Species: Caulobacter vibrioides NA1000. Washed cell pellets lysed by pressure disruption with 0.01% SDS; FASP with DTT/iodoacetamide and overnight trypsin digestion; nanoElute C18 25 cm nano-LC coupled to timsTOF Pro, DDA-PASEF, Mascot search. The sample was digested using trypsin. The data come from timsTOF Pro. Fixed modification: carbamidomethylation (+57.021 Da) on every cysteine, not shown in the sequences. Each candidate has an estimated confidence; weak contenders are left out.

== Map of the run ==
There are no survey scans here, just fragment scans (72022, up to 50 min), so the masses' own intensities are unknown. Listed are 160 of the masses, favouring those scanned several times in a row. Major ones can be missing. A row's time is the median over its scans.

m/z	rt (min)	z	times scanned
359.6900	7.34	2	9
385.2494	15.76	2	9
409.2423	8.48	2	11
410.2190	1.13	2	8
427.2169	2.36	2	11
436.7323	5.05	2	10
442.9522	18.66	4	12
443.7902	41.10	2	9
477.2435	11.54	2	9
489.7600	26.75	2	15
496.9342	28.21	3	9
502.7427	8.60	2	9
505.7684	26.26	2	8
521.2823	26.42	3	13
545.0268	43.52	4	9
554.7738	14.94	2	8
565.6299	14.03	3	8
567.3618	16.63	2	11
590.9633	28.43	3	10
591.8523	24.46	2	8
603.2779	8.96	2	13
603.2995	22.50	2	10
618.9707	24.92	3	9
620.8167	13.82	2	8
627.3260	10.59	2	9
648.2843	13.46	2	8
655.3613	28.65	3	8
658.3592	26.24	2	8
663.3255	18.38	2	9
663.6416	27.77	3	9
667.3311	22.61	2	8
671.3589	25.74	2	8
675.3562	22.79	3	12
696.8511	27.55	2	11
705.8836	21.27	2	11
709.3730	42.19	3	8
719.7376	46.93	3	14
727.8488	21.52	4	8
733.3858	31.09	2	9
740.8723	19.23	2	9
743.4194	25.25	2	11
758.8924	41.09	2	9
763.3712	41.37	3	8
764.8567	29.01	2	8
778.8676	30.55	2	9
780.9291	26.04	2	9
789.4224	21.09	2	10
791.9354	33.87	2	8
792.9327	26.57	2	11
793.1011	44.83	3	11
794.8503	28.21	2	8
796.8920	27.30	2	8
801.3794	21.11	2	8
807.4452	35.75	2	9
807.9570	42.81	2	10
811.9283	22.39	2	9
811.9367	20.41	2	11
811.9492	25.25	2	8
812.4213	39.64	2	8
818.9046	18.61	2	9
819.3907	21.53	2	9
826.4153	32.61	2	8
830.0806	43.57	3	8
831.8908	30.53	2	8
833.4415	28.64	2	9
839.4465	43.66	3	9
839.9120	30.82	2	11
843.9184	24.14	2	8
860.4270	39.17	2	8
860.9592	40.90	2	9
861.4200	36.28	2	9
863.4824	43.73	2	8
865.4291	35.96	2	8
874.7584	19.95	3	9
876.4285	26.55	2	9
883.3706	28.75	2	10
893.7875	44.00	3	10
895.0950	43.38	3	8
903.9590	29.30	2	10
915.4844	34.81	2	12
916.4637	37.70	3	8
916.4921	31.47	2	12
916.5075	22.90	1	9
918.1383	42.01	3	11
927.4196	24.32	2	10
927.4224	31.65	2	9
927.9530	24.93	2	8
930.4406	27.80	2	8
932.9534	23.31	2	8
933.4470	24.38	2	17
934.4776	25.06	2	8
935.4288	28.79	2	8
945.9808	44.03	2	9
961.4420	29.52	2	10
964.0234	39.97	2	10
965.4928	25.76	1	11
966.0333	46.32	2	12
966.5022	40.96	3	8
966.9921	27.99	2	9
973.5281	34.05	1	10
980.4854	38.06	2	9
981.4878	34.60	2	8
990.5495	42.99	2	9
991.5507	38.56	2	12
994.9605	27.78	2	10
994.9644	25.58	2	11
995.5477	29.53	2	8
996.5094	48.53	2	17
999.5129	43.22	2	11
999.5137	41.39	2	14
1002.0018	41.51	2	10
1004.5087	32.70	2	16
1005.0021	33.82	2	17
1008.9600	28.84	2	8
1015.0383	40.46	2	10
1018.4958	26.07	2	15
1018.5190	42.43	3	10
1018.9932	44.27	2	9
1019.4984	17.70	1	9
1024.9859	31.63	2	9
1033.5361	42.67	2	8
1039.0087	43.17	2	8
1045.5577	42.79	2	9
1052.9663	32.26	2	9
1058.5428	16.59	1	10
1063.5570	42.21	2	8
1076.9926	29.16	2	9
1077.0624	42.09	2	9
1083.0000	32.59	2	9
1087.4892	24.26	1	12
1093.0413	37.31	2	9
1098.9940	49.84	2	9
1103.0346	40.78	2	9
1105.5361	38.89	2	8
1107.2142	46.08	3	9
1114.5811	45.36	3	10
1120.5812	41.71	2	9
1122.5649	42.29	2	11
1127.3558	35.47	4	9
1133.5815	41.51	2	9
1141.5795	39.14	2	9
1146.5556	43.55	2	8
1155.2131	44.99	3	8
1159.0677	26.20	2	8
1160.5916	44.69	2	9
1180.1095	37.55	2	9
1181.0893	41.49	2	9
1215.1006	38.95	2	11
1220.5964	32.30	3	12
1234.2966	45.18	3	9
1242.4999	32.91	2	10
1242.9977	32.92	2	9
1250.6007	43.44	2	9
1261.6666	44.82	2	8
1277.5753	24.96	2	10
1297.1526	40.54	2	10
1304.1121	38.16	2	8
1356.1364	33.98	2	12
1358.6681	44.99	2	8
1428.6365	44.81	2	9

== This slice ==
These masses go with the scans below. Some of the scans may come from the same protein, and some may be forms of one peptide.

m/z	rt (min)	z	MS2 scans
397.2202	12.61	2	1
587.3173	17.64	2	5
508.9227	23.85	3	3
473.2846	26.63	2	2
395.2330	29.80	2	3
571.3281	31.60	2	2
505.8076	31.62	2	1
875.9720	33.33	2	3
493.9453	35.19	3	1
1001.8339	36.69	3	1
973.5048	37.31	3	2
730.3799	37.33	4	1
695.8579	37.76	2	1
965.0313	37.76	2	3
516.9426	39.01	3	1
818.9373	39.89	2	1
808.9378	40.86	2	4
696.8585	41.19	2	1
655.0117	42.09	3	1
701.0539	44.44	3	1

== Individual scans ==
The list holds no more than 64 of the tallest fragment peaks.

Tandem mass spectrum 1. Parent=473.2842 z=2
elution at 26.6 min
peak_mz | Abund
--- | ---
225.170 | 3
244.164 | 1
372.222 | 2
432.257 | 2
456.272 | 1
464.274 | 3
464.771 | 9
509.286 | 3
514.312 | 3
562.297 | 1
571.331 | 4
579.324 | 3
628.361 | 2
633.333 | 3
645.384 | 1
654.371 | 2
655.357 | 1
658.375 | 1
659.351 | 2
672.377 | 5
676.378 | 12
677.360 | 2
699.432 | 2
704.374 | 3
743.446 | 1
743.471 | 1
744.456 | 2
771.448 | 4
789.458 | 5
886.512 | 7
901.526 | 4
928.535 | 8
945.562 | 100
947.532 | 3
Peak annotations: y4 (432.26), y5 (579.32), y6 (676.38), y7 (789.46), b4 (514.31), b5 (571.33), b6 (672.38), b7 (771.45), y5-NH3 (562.30), y6-H2O (658.38), y6-NH3 (659.35), b6-H2O (654.37), b6-NH3 (655.36), prec-H2O(2+) (464.27), prec-NH3(2+) (464.77), prec (945.56)
Top candidate: RLPFGTVR
Confidence in the match: 99%

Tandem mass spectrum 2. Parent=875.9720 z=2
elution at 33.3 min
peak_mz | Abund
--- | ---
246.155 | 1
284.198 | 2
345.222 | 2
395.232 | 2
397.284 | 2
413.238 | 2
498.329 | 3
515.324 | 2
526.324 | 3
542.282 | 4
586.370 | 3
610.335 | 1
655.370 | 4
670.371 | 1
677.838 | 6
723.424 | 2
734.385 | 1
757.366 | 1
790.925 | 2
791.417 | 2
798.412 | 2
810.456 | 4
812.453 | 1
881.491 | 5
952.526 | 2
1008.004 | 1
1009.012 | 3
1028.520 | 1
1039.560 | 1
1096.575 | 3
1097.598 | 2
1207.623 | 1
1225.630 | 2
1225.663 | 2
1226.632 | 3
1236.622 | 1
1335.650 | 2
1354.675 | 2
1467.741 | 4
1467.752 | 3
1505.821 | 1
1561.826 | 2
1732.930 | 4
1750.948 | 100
Peak annotations: y2 (246.16), y3 (345.22), y5 (515.32), y6 (586.37), y7 (723.42), y8 (810.46), y9 (881.49), y10 (952.53), y11 (1039.56), y12 (1096.58), y13 (1225.63), y14 (1354.68), y14(2+) (677.84), y15 (1467.75), y15(2+) (734.39), y16(2+) (790.93), b3 (284.20), b4 (397.28), b5 (526.32), b6 (655.37), b11 (1028.52), b13 (1236.62), b16 (1505.82), y13-H2O (1207.62), a5 (498.33), prec (1750.95), y13 13C (1226.63)
Top candidate: GILLEEGSAASHAGIVAR
Confidence in the match: 99%

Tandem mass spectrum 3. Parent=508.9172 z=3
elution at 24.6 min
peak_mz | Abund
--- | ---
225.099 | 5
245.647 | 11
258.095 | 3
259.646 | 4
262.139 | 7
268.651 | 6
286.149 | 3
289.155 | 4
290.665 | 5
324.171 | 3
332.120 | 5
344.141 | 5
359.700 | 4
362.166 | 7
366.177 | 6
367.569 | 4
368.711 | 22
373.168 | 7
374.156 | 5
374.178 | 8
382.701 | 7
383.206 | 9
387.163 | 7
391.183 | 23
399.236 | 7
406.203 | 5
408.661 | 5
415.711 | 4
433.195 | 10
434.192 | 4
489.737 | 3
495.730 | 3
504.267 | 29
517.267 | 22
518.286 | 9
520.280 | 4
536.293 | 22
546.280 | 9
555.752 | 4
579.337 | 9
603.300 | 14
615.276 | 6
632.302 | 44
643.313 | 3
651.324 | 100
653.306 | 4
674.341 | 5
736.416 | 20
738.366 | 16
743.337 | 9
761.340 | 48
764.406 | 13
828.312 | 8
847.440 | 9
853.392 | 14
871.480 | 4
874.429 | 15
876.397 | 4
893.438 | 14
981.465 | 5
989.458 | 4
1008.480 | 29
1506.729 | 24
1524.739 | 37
Peak annotations: y4 (517.27), y5 (632.30), y6 (761.34), y7 (874.43), y8 (989.46), b2 (286.15), b3 (399.24), b4 (536.29), b4(2+) (268.65), b5 (651.32), b6 (764.41), b6(2+) (382.70), b7 (893.44), b8 (1008.48), y3-NH3 (387.16), y5-NH3 (615.28), y6-H2O (743.34), b4-H2O (518.29), b4-H2O(2+) (259.65), b8-H2O(2+) (495.73), a6 (736.42), prec (1524.74), int LHD (366.18)
Top candidate: ERLHDLEDLNDR
Confidence in the match: 99%
Further peaks fit a co-eluting peptide: SHHALGANSFIEDK, charge 3, m/z 509.25; its peaks: b2 (225.10), y2 (262.14), y3 (391.18), b4 (433.20), y4 (504.27), b5 (546.28), b6 (603.30), b7 (674.34), y6 (738.37)

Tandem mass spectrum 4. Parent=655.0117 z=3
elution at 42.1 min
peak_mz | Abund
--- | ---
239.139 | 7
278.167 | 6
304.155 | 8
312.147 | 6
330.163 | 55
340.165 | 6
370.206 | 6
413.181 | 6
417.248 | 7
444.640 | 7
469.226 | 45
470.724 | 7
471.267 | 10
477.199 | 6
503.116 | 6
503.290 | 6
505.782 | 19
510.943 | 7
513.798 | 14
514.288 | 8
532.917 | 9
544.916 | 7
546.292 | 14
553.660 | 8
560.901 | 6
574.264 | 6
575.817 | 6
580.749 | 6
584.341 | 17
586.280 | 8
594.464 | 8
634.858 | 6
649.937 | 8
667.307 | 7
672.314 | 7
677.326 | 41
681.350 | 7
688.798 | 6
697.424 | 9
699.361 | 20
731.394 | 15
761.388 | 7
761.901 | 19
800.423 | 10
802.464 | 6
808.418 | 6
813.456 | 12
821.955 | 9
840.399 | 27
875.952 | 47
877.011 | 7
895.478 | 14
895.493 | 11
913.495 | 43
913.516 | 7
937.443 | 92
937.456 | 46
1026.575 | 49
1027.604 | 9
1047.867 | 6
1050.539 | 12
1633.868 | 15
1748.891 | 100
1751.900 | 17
Peak annotations: y3 (417.25), y4 (546.29), y5 (677.33), y6 (840.40), y7 (937.44), y7(2+) (469.23), y8 (1050.54), y14 (1633.87), y15 (1748.89), b3 (330.16), b7 (672.31), b8 (800.42), b9 (913.50), b10 (1026.58), b10(2+) (513.80), y14-H2O(2+) (808.42), b9-H2O (895.49), b12-H2O(2+) (634.86)
Top candidate: TLDLGGDKLLPYMELER
Confidence in the match: 99%

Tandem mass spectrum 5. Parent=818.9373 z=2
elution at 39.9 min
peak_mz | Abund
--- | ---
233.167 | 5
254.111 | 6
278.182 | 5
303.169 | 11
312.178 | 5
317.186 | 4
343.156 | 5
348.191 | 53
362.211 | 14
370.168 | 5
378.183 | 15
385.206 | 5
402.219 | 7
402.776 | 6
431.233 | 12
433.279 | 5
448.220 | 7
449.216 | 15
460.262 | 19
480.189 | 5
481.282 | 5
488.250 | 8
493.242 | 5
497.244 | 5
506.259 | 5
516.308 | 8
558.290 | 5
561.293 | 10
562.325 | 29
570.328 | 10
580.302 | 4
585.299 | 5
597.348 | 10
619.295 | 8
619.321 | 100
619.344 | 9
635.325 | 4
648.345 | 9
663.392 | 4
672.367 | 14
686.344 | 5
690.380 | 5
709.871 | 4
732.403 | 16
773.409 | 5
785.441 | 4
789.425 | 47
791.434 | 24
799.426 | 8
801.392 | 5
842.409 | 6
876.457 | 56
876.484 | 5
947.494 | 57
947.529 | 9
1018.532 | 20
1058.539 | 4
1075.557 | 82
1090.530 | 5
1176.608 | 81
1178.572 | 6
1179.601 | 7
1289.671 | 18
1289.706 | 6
Peak annotations: y3 (378.18), y4 (449.22), y6 (619.32), y7 (732.40), y8 (789.43), y9 (876.46), y10 (947.49), y11 (1018.53), y13 (1176.61), b3 (348.19), b5 (562.33), b6 (619.34), b7 (690.38), y15-H2O(2+) (709.87), b7-H2O (672.37)
Top candidate: SIFITGAASGIGLACAK
Confidence in the match: 99%

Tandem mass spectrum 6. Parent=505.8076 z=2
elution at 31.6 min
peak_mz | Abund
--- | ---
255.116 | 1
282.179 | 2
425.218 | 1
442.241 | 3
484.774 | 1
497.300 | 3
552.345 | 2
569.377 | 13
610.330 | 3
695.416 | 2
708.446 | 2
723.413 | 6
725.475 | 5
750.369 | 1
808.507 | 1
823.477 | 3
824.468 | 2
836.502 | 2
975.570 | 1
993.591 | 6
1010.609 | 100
Peak annotations: y5 (569.38), y6 (725.48), b4 (442.24), b6 (610.33), b7 (723.41), b8 (836.50), y5-NH3 (552.35), y6-NH3 (708.45), y7-NH3 (823.48), b4-NH3 (425.22), a7 (695.42), a8 (808.51), prec-NH3(2+) (497.30), prec (1010.61), int PAL (282.18)
Top candidate: GLDRPALLR
Confidence in the match: 99%

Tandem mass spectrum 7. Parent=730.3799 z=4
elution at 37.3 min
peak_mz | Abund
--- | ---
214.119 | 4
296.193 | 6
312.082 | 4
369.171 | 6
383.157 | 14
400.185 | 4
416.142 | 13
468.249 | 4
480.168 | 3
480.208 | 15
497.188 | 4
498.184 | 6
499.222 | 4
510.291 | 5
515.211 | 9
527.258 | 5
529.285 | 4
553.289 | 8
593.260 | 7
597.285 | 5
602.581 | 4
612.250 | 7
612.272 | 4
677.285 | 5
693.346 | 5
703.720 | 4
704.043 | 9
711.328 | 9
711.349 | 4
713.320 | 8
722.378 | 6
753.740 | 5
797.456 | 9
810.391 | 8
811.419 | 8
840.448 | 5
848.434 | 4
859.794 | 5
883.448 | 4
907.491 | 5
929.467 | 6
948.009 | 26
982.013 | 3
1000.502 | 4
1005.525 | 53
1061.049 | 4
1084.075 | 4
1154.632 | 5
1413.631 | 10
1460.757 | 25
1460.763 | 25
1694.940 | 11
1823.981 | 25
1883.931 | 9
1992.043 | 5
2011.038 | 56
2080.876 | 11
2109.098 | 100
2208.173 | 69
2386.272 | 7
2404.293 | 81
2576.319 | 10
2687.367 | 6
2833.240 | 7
Peak annotations: y13(2+) (797.46), y14 (1694.94), y15 (1823.98), y16(2+) (948.01), y17(2+) (1005.53), y18 (2109.10), y18(3+) (703.72), y19 (2208.17), y21 (2404.29), y22(3+) (840.45), y23 (2576.32), b2 (214.12), b4 (400.19), b5 (515.21), b6 (612.27), b7 (711.33), b8 (810.39), y17-H2O (1992.04), y21-H2O (2386.27), y24-H2O (2687.37), b4-NH3 (383.16), b5-NH3 (498.18), int NEGD (416.14), int PVVVD (510.29)
Top candidate: VNEGDPVVVDAETQEAWLRPRPDVVK
Confidence in the match: 90%

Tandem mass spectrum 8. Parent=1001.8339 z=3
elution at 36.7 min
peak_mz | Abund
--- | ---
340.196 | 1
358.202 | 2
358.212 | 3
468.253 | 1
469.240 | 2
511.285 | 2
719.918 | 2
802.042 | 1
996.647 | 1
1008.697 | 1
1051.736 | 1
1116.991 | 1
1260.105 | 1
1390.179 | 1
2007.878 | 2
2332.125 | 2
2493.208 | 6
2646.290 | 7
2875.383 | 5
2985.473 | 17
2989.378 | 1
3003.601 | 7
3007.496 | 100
Peak annotations: y4 (358.21), y23 (2493.21), y27 (2875.38), b5 (511.29), b7(2+) (340.20), b21 (2332.13), b24 (2646.29), y5-NH3 (469.24)
Top candidate: KPGEVPAYMSFDEDRPVVNVTSVQPGGK
Confidence in the match: 60%

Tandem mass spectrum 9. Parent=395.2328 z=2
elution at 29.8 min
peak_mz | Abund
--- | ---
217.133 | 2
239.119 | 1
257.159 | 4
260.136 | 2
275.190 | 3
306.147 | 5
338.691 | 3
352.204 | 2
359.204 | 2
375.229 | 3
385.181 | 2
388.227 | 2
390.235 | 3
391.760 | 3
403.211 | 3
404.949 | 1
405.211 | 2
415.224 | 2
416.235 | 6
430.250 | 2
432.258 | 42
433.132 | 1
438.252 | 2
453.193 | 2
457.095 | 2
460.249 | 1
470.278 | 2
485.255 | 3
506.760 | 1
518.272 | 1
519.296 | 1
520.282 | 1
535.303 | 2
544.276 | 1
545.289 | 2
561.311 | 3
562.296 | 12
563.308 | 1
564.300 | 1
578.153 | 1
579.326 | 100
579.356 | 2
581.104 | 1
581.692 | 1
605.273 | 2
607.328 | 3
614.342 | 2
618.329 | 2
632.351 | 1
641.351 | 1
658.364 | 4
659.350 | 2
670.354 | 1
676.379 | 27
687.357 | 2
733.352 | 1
Relative to scan 1, the neutral mass is about 156.10 Da lighter. Shared peaks include that scan's y4, y5 and y6.
Peak annotations: y4 (432.26), y5 (579.33), y6 (676.38), y6(2+) (338.69), y2-NH3 (257.16), y5-H2O (561.31), y5-NH3 (562.30), y6-H2O (658.36), y6-NH3 (659.35), int FGT (306.15), int FGTV (405.21)
Top candidate: LPFGTVR
Confidence in the match: 99%

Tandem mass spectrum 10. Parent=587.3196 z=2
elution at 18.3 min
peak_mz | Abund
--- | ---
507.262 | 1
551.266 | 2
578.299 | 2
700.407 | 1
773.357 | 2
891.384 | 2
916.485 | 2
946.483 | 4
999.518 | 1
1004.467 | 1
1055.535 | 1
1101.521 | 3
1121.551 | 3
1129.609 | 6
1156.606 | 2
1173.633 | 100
Peak annotations: y6 (700.41), y8 (916.49), b7 (773.36), b9 (999.52), prec (1173.63)
Top candidate: TRDTNANILR
Confidence in the match: 90%

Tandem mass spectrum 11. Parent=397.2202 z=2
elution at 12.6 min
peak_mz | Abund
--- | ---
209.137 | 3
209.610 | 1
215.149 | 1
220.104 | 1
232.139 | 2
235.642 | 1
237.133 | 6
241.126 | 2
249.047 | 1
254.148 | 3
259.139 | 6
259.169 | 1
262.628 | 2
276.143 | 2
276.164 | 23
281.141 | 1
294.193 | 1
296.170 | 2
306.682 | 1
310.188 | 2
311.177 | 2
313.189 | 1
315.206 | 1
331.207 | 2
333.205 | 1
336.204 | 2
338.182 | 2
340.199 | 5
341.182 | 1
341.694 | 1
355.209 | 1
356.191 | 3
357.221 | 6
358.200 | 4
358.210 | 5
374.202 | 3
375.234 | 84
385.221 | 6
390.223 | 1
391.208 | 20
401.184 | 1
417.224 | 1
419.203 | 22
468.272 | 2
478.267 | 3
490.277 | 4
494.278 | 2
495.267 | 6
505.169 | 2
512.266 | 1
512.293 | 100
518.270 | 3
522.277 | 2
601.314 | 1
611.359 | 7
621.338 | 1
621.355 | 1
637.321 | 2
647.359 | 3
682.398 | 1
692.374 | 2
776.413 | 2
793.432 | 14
Peak annotations: y2 (276.16), y3 (375.23), y4 (512.29), y5 (611.36), y6 (682.40), b4 (419.20), b5 (518.27), y2-NH3 (259.14), y3-H2O (357.22), y3-NH3 (358.21), y4-H2O (494.28), y4-NH3 (495.27), b6-H2O (601.31), a3 (254.15), a4 (391.21), a5 (490.28), prec (793.43), int VH-CO (209.14), int VH (237.13), int VHV (336.20), int HVT (338.18)
Top candidate: [Glu->pyro-Glu]-EAVHVTR
Confidence in the match: 85%

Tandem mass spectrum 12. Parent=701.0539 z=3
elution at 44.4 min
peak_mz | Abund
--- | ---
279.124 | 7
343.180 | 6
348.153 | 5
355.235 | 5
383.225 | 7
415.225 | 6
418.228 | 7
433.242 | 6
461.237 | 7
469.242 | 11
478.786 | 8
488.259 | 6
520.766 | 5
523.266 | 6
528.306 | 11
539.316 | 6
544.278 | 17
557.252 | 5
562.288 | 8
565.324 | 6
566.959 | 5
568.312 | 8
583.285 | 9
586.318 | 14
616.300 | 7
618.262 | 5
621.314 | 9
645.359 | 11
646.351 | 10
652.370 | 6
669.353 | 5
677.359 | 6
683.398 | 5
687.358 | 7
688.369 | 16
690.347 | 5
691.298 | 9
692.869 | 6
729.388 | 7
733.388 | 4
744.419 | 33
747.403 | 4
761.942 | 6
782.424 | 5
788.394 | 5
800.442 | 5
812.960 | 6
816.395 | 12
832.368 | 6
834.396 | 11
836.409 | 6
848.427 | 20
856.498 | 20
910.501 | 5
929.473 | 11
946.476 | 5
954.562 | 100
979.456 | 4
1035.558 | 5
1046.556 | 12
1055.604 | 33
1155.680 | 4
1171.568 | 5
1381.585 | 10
Peak annotations: y4 (418.23), y6 (645.36), y7 (744.42), y9 (954.56), y10 (1055.60), y10(2+) (528.31), b3 (348.15), b4 (461.24), b5 (562.29), b7 (690.35), b9 (834.40), b11 (1046.56), b5-H2O (544.28), b9-H2O (816.40), b10-H2O (929.47), a4 (433.24)
Top candidate: EAFITGAGSLVTPIVQVDGVK
Confidence in the match: 99%

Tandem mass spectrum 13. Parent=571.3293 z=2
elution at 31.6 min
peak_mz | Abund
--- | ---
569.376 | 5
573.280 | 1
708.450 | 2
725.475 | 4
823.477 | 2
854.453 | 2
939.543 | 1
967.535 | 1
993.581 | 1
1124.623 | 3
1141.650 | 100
Relative to scan 6, the neutral mass is about 131.04 Da heavier. Shared peaks include scan 6's y5 and y6. Shifted by that mass: scan 6's b4 to 573.28 (b5 here), b7 to 854.45 (b8 here), b8 to 967.54 (b9 here).
Peak annotations: y5 (569.38), y6 (725.48), b5 (573.28), b8 (854.45), b9 (967.54), y6-NH3 (708.45), y7-NH3 (823.48), y9-NH3 (993.58), a9 (939.54), prec (1141.65)
Top candidate: MGLDRPALLR
Confidence in the match: 90%

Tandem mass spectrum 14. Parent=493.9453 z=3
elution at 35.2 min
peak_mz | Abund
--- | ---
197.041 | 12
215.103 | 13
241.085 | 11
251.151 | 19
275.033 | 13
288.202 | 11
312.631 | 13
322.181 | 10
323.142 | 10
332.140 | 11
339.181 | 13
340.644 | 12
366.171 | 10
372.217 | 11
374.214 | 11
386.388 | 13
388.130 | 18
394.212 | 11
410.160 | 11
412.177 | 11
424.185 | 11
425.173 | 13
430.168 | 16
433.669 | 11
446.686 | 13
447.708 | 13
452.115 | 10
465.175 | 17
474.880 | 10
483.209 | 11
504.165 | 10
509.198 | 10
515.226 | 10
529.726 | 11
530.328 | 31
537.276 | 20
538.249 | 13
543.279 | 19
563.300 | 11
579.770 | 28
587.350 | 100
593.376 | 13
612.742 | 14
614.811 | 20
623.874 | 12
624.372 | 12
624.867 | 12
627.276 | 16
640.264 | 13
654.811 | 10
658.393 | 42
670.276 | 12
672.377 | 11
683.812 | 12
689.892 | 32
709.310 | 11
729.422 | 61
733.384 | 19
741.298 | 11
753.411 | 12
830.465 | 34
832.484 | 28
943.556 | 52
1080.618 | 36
Peak annotations: y2 (288.20), y4 (530.33), y5 (587.35), y6 (658.39), y7 (729.42), y8 (830.47), y9 (943.56), y10 (1080.62), y13(2+) (689.89), b5 (537.28)
Top candidate: TNALHLTAAGEILR
Confidence in the match: 99%

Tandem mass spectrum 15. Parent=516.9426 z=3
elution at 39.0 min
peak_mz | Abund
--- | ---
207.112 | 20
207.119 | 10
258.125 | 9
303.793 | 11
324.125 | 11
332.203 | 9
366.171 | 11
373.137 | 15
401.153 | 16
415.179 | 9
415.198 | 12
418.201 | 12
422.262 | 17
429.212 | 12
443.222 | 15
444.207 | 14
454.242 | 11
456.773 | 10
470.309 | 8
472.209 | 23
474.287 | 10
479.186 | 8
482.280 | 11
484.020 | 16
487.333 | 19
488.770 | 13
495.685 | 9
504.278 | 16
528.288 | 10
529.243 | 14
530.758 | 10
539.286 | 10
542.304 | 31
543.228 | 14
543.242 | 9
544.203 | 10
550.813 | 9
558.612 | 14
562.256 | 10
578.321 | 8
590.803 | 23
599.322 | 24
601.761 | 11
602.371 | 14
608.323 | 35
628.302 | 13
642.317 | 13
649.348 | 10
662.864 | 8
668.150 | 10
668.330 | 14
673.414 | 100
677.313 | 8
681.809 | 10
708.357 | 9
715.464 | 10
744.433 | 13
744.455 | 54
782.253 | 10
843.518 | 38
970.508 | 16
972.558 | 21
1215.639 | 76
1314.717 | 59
Peak annotations: y4 (487.33), y5 (673.41), y6 (744.46), y7 (843.52), y7(2+) (422.26), y8 (972.56), y9(2+) (550.81), y10 (1215.64), y10(2+) (608.32), y11 (1314.72), y4-NH3 (470.31), y9-NH3(2+) (542.30), y10-H2O(2+) (599.32), y11-NH3(2+) (649.35), a2 (207.11), int AW (258.13), int DQE (373.14)
Top candidate: SFVDQEVAWALKR
Confidence in the match: 99%

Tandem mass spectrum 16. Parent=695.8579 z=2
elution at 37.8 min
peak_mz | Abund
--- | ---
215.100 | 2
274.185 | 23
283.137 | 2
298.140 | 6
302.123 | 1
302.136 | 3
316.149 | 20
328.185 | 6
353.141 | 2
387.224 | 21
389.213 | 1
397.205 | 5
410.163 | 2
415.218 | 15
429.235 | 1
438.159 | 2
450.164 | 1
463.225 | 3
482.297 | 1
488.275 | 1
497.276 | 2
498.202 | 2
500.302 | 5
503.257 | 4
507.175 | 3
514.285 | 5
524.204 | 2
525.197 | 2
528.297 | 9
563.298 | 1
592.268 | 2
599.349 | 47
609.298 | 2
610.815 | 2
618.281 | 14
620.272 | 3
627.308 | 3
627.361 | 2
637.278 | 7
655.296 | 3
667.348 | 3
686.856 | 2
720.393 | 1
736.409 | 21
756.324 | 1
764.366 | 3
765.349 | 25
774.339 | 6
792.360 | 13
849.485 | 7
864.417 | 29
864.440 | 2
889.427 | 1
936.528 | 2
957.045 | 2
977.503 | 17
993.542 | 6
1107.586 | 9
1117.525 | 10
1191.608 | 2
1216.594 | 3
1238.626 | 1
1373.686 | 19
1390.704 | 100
Peak annotations: y2 (274.19), y3 (389.21), y5 (599.35), y6 (736.41), y7 (849.49), y8 (936.53), y9 (993.54), y9(2+) (497.28), y10 (1107.59), y12(2+) (667.35), b7 (655.30), b8 (792.36), b11 (1117.53), b12 (1216.59), y9-H2O(2+) (488.28), b5-NH3 (438.16), b6-H2O (524.20), b6-NH3 (525.20), b8-H2O (774.34), a7 (627.31), a8 (764.37), prec-H2O(2+) (686.86), prec (1390.70), int LDV (328.19), int HPLD (463.23)
Top candidate: GPENGSIHPLDVR
Confidence in the match: 99%

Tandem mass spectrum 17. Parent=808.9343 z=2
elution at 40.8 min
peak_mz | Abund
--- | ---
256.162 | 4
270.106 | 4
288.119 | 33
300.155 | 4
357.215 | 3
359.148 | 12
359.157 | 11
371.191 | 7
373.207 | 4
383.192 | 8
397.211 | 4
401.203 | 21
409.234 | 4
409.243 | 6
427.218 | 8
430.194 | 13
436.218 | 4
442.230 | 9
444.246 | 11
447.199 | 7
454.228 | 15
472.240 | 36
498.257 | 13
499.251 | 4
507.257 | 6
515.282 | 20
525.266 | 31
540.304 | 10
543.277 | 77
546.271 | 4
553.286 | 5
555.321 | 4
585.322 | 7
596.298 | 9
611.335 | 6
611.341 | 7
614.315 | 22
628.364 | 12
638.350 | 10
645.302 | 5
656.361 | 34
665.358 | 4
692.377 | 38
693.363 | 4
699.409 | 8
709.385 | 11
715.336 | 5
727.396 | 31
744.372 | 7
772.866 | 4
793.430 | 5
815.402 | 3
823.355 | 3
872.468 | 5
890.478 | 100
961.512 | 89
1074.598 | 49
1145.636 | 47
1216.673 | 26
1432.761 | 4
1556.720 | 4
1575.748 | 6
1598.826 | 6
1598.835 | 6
Peak annotations: y3 (409.24), y5 (692.38), y6 (793.43), y7 (890.48), y8 (961.51), y9 (1074.60), y10 (1145.64), y11 (1216.67), b3 (288.12), b4 (401.20), b5 (472.24), b6 (543.28), b7 (656.36), b8 (727.40), y7-H2O (872.47), b3-H2O (270.11), b4-H2O (383.19), b5-H2O (454.23), b6-H2O (525.27), b7-H2O (638.35), b8-H2O (709.39), a4 (373.21), a5 (444.25), a6 (515.28), a7 (628.36), int GEL (300.16), int GELA (371.19), int PWYV (546.27), int PTPWY (645.30), int PTPWYV (744.37)
Top candidate: TGELAAIAPTPWYVK
Confidence in the match: 99%

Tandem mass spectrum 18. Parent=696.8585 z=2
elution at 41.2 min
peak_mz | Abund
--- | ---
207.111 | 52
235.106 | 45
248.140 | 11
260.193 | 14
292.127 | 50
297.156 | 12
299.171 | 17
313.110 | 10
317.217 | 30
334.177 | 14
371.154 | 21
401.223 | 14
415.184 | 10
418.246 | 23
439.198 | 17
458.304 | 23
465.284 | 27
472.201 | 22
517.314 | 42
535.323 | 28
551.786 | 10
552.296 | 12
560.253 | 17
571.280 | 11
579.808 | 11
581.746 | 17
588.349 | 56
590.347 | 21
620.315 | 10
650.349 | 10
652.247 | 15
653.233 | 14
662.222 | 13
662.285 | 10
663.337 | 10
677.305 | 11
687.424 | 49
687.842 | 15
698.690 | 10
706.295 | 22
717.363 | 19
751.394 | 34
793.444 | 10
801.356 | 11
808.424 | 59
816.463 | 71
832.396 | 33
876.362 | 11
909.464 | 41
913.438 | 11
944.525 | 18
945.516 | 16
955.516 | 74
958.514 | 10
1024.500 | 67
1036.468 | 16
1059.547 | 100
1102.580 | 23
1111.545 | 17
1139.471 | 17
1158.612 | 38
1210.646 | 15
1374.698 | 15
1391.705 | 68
Against scan 15, the neutral mass is about 156.10 Da lighter. Moved by the same mass: scan 15's y5 to 517.31 (y4 here), y6 to 588.35 (y5 here), y7 to 687.42 (y6 here), y8 to 816.46 (y7 here), y10 to 1059.55 (y9 here).
Peak annotations: y2 (260.19), y4 (517.31), y5 (588.35), y6 (687.42), y7 (816.46), y8 (944.53), y9 (1059.55), y10 (1158.61), y10(2+) (579.81), b2 (235.11), b3 (334.18), b6 (706.30), a2 (207.11), int VDQE (472.20)
Top candidate: SFVDQEVAWALK
Confidence in the match: 99%

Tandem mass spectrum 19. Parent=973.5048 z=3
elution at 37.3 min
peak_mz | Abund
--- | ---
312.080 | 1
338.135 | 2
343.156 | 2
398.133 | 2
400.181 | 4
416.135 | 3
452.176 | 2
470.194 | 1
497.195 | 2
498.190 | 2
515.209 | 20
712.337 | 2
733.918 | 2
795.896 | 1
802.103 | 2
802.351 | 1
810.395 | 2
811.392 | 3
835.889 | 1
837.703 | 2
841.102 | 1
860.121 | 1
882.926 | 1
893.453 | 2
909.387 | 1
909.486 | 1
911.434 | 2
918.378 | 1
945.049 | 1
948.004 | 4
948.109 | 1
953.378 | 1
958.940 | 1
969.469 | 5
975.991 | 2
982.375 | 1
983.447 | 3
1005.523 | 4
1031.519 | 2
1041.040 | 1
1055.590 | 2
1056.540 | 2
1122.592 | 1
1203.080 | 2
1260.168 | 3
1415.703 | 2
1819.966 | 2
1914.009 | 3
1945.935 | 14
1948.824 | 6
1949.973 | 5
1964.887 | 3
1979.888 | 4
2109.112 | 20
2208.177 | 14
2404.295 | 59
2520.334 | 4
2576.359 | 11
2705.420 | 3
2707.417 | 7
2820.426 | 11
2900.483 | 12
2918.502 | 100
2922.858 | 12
Same neutral mass as scan 7, at another charge and at about the same time. Recurring here: that scan's b5, b8, y16(2+), y17(2+), y18, y19, y21 and y23.
Peak annotations: y16(2+) (948.00), y17(2+) (1005.52), y18 (2109.11), y19 (2208.18), y21 (2404.30), y22(2+) (1260.17), y23 (2576.36), y24 (2705.42), b3 (343.16), b4 (400.18), b5 (515.21), b8 (810.40), b9 (909.49), b5-H2O (497.20), b5-NH3 (498.19), prec (2918.50)
Top candidate: VNEGDPVVVDAETQEAWLRPRPDVVK
Confidence in the match: 90%

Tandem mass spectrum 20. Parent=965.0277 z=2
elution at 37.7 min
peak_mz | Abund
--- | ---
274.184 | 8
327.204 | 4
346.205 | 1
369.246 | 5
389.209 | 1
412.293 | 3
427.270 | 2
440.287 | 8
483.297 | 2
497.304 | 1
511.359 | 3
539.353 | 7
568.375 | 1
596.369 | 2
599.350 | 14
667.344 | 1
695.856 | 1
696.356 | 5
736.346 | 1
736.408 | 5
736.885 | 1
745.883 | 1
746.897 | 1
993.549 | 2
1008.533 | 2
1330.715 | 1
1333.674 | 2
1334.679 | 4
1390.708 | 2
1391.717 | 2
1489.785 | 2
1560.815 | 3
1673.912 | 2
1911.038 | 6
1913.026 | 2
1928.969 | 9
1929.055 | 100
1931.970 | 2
Relative to scan 16, the neutral mass is about 538.34 Da heavier. Recurring here: scan 16's y2, y3, y5, y6 and y12(2+). Shifted by that mass: scan 16's b8 to 1330.72 (b14 here).
Peak annotations: y2 (274.18), y3 (389.21), y5 (599.35), y6 (736.41), y12 (1333.67), y12(2+) (667.34), y13 (1390.71), y13(2+) (695.86), y14 (1489.79), y15 (1560.82), y16 (1673.91), b4 (369.25), b5 (440.29), b6 (539.35), b7 (596.37), b11 (993.55), b14 (1330.72), y14-NH3(2+) (736.89), a5 (412.29), a6 (511.36), prec (1929.06), y13 13C (1391.72)
Top candidate: AALLAVGPENGSIHPLDVR
Confidence in the match: 99%

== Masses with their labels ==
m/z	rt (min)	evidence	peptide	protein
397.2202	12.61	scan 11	[Glu->pyro-Glu]-EAVHVTR	ptsP
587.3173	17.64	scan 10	TRDTNANILR	Probable branched-chain-amino-acid aminotransferase (A0A0H3CAD9)
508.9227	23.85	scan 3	ERLHDLEDLNDR	ptsP
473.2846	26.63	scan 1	RLPFGTVR	PiuB-family transmembrane transporter (A0A0H3CDQ3)
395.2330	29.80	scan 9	LPFGTVR	PiuB-family transmembrane transporter (A0A0H3CDQ3)
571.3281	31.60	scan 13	MGLDRPALLR	ptsP
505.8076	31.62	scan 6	GLDRPALLR	ptsP
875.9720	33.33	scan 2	GILLEEGSAASHAGIVAR	ptsP
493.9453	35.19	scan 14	TNALHLTAAGEILR	MarR-family transcriptional regulator (A0A0H3C962)
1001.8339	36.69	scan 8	KPGEVPAYMSFDEDRPVVNVTSVQPGGK (uncertain)	PiuB-family transmembrane transporter (A0A0H3CDQ3), if the peptide is right
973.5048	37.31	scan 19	VNEGDPVVVDAETQEAWLRPRPDVVK	ptsP
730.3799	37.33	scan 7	VNEGDPVVVDAETQEAWLRPRPDVVK	ptsP
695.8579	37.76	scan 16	GPENGSIHPLDVR	SDR family dehydrogenase, group 9 (A0A0H3CC91)
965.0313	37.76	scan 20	AALLAVGPENGSIHPLDVR	SDR family dehydrogenase, group 9 (A0A0H3CC91)
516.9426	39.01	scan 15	SFVDQEVAWALKR	ptsP
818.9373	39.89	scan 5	SIFITGAASGIGLACAK	SDR family dehydrogenase, group 9 (A0A0H3CC91)
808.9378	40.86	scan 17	TGELAAIAPTPWYVK	PiuB-family transmembrane transporter (A0A0H3CDQ3)
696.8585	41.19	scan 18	SFVDQEVAWALK	ptsP
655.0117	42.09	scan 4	TLDLGGDKLLPYMELER	ptsP
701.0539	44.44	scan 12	EAFITGAGSLVTPIVQVDGVK	Probable branched-chain-amino-acid aminotransferase (A0A0H3CAD9)

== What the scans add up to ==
- Scans 1, 9 and 17: 3 peptides of PiuB-family transmembrane transporter (CCNA_03022, A0A0H3CDQ3). These scans cover residues 201-208 and 332-346 of its 394 residues. Scan 8 may belong here too.
- Scans 2, 3, 4, 6, 7, 11, 13, 15, 18 and 19: 9 peptides of phosphoenolpyruvate--protein phosphotransferase (ptsP, A0A0H3C823). These scans cover residues 70-76, 305-316, 357-374, 391-416, 512-528, 541-550 and 583-595 of its 754 residues.
- Scans 5, 16 and 20: 3 peptides of SDR family dehydrogenase, group 9 (CCNA_03061, A0A0H3CC91). These scans cover residues 17-33 and 54-72 of its 273 residues.
- Scans 10 and 12: 2 peptides of Probable branched-chain-amino-acid aminotransferase (CCNA_01818, A0A0H3CAD9). These scans cover residues 199-208 and 241-261 of its 287 residues.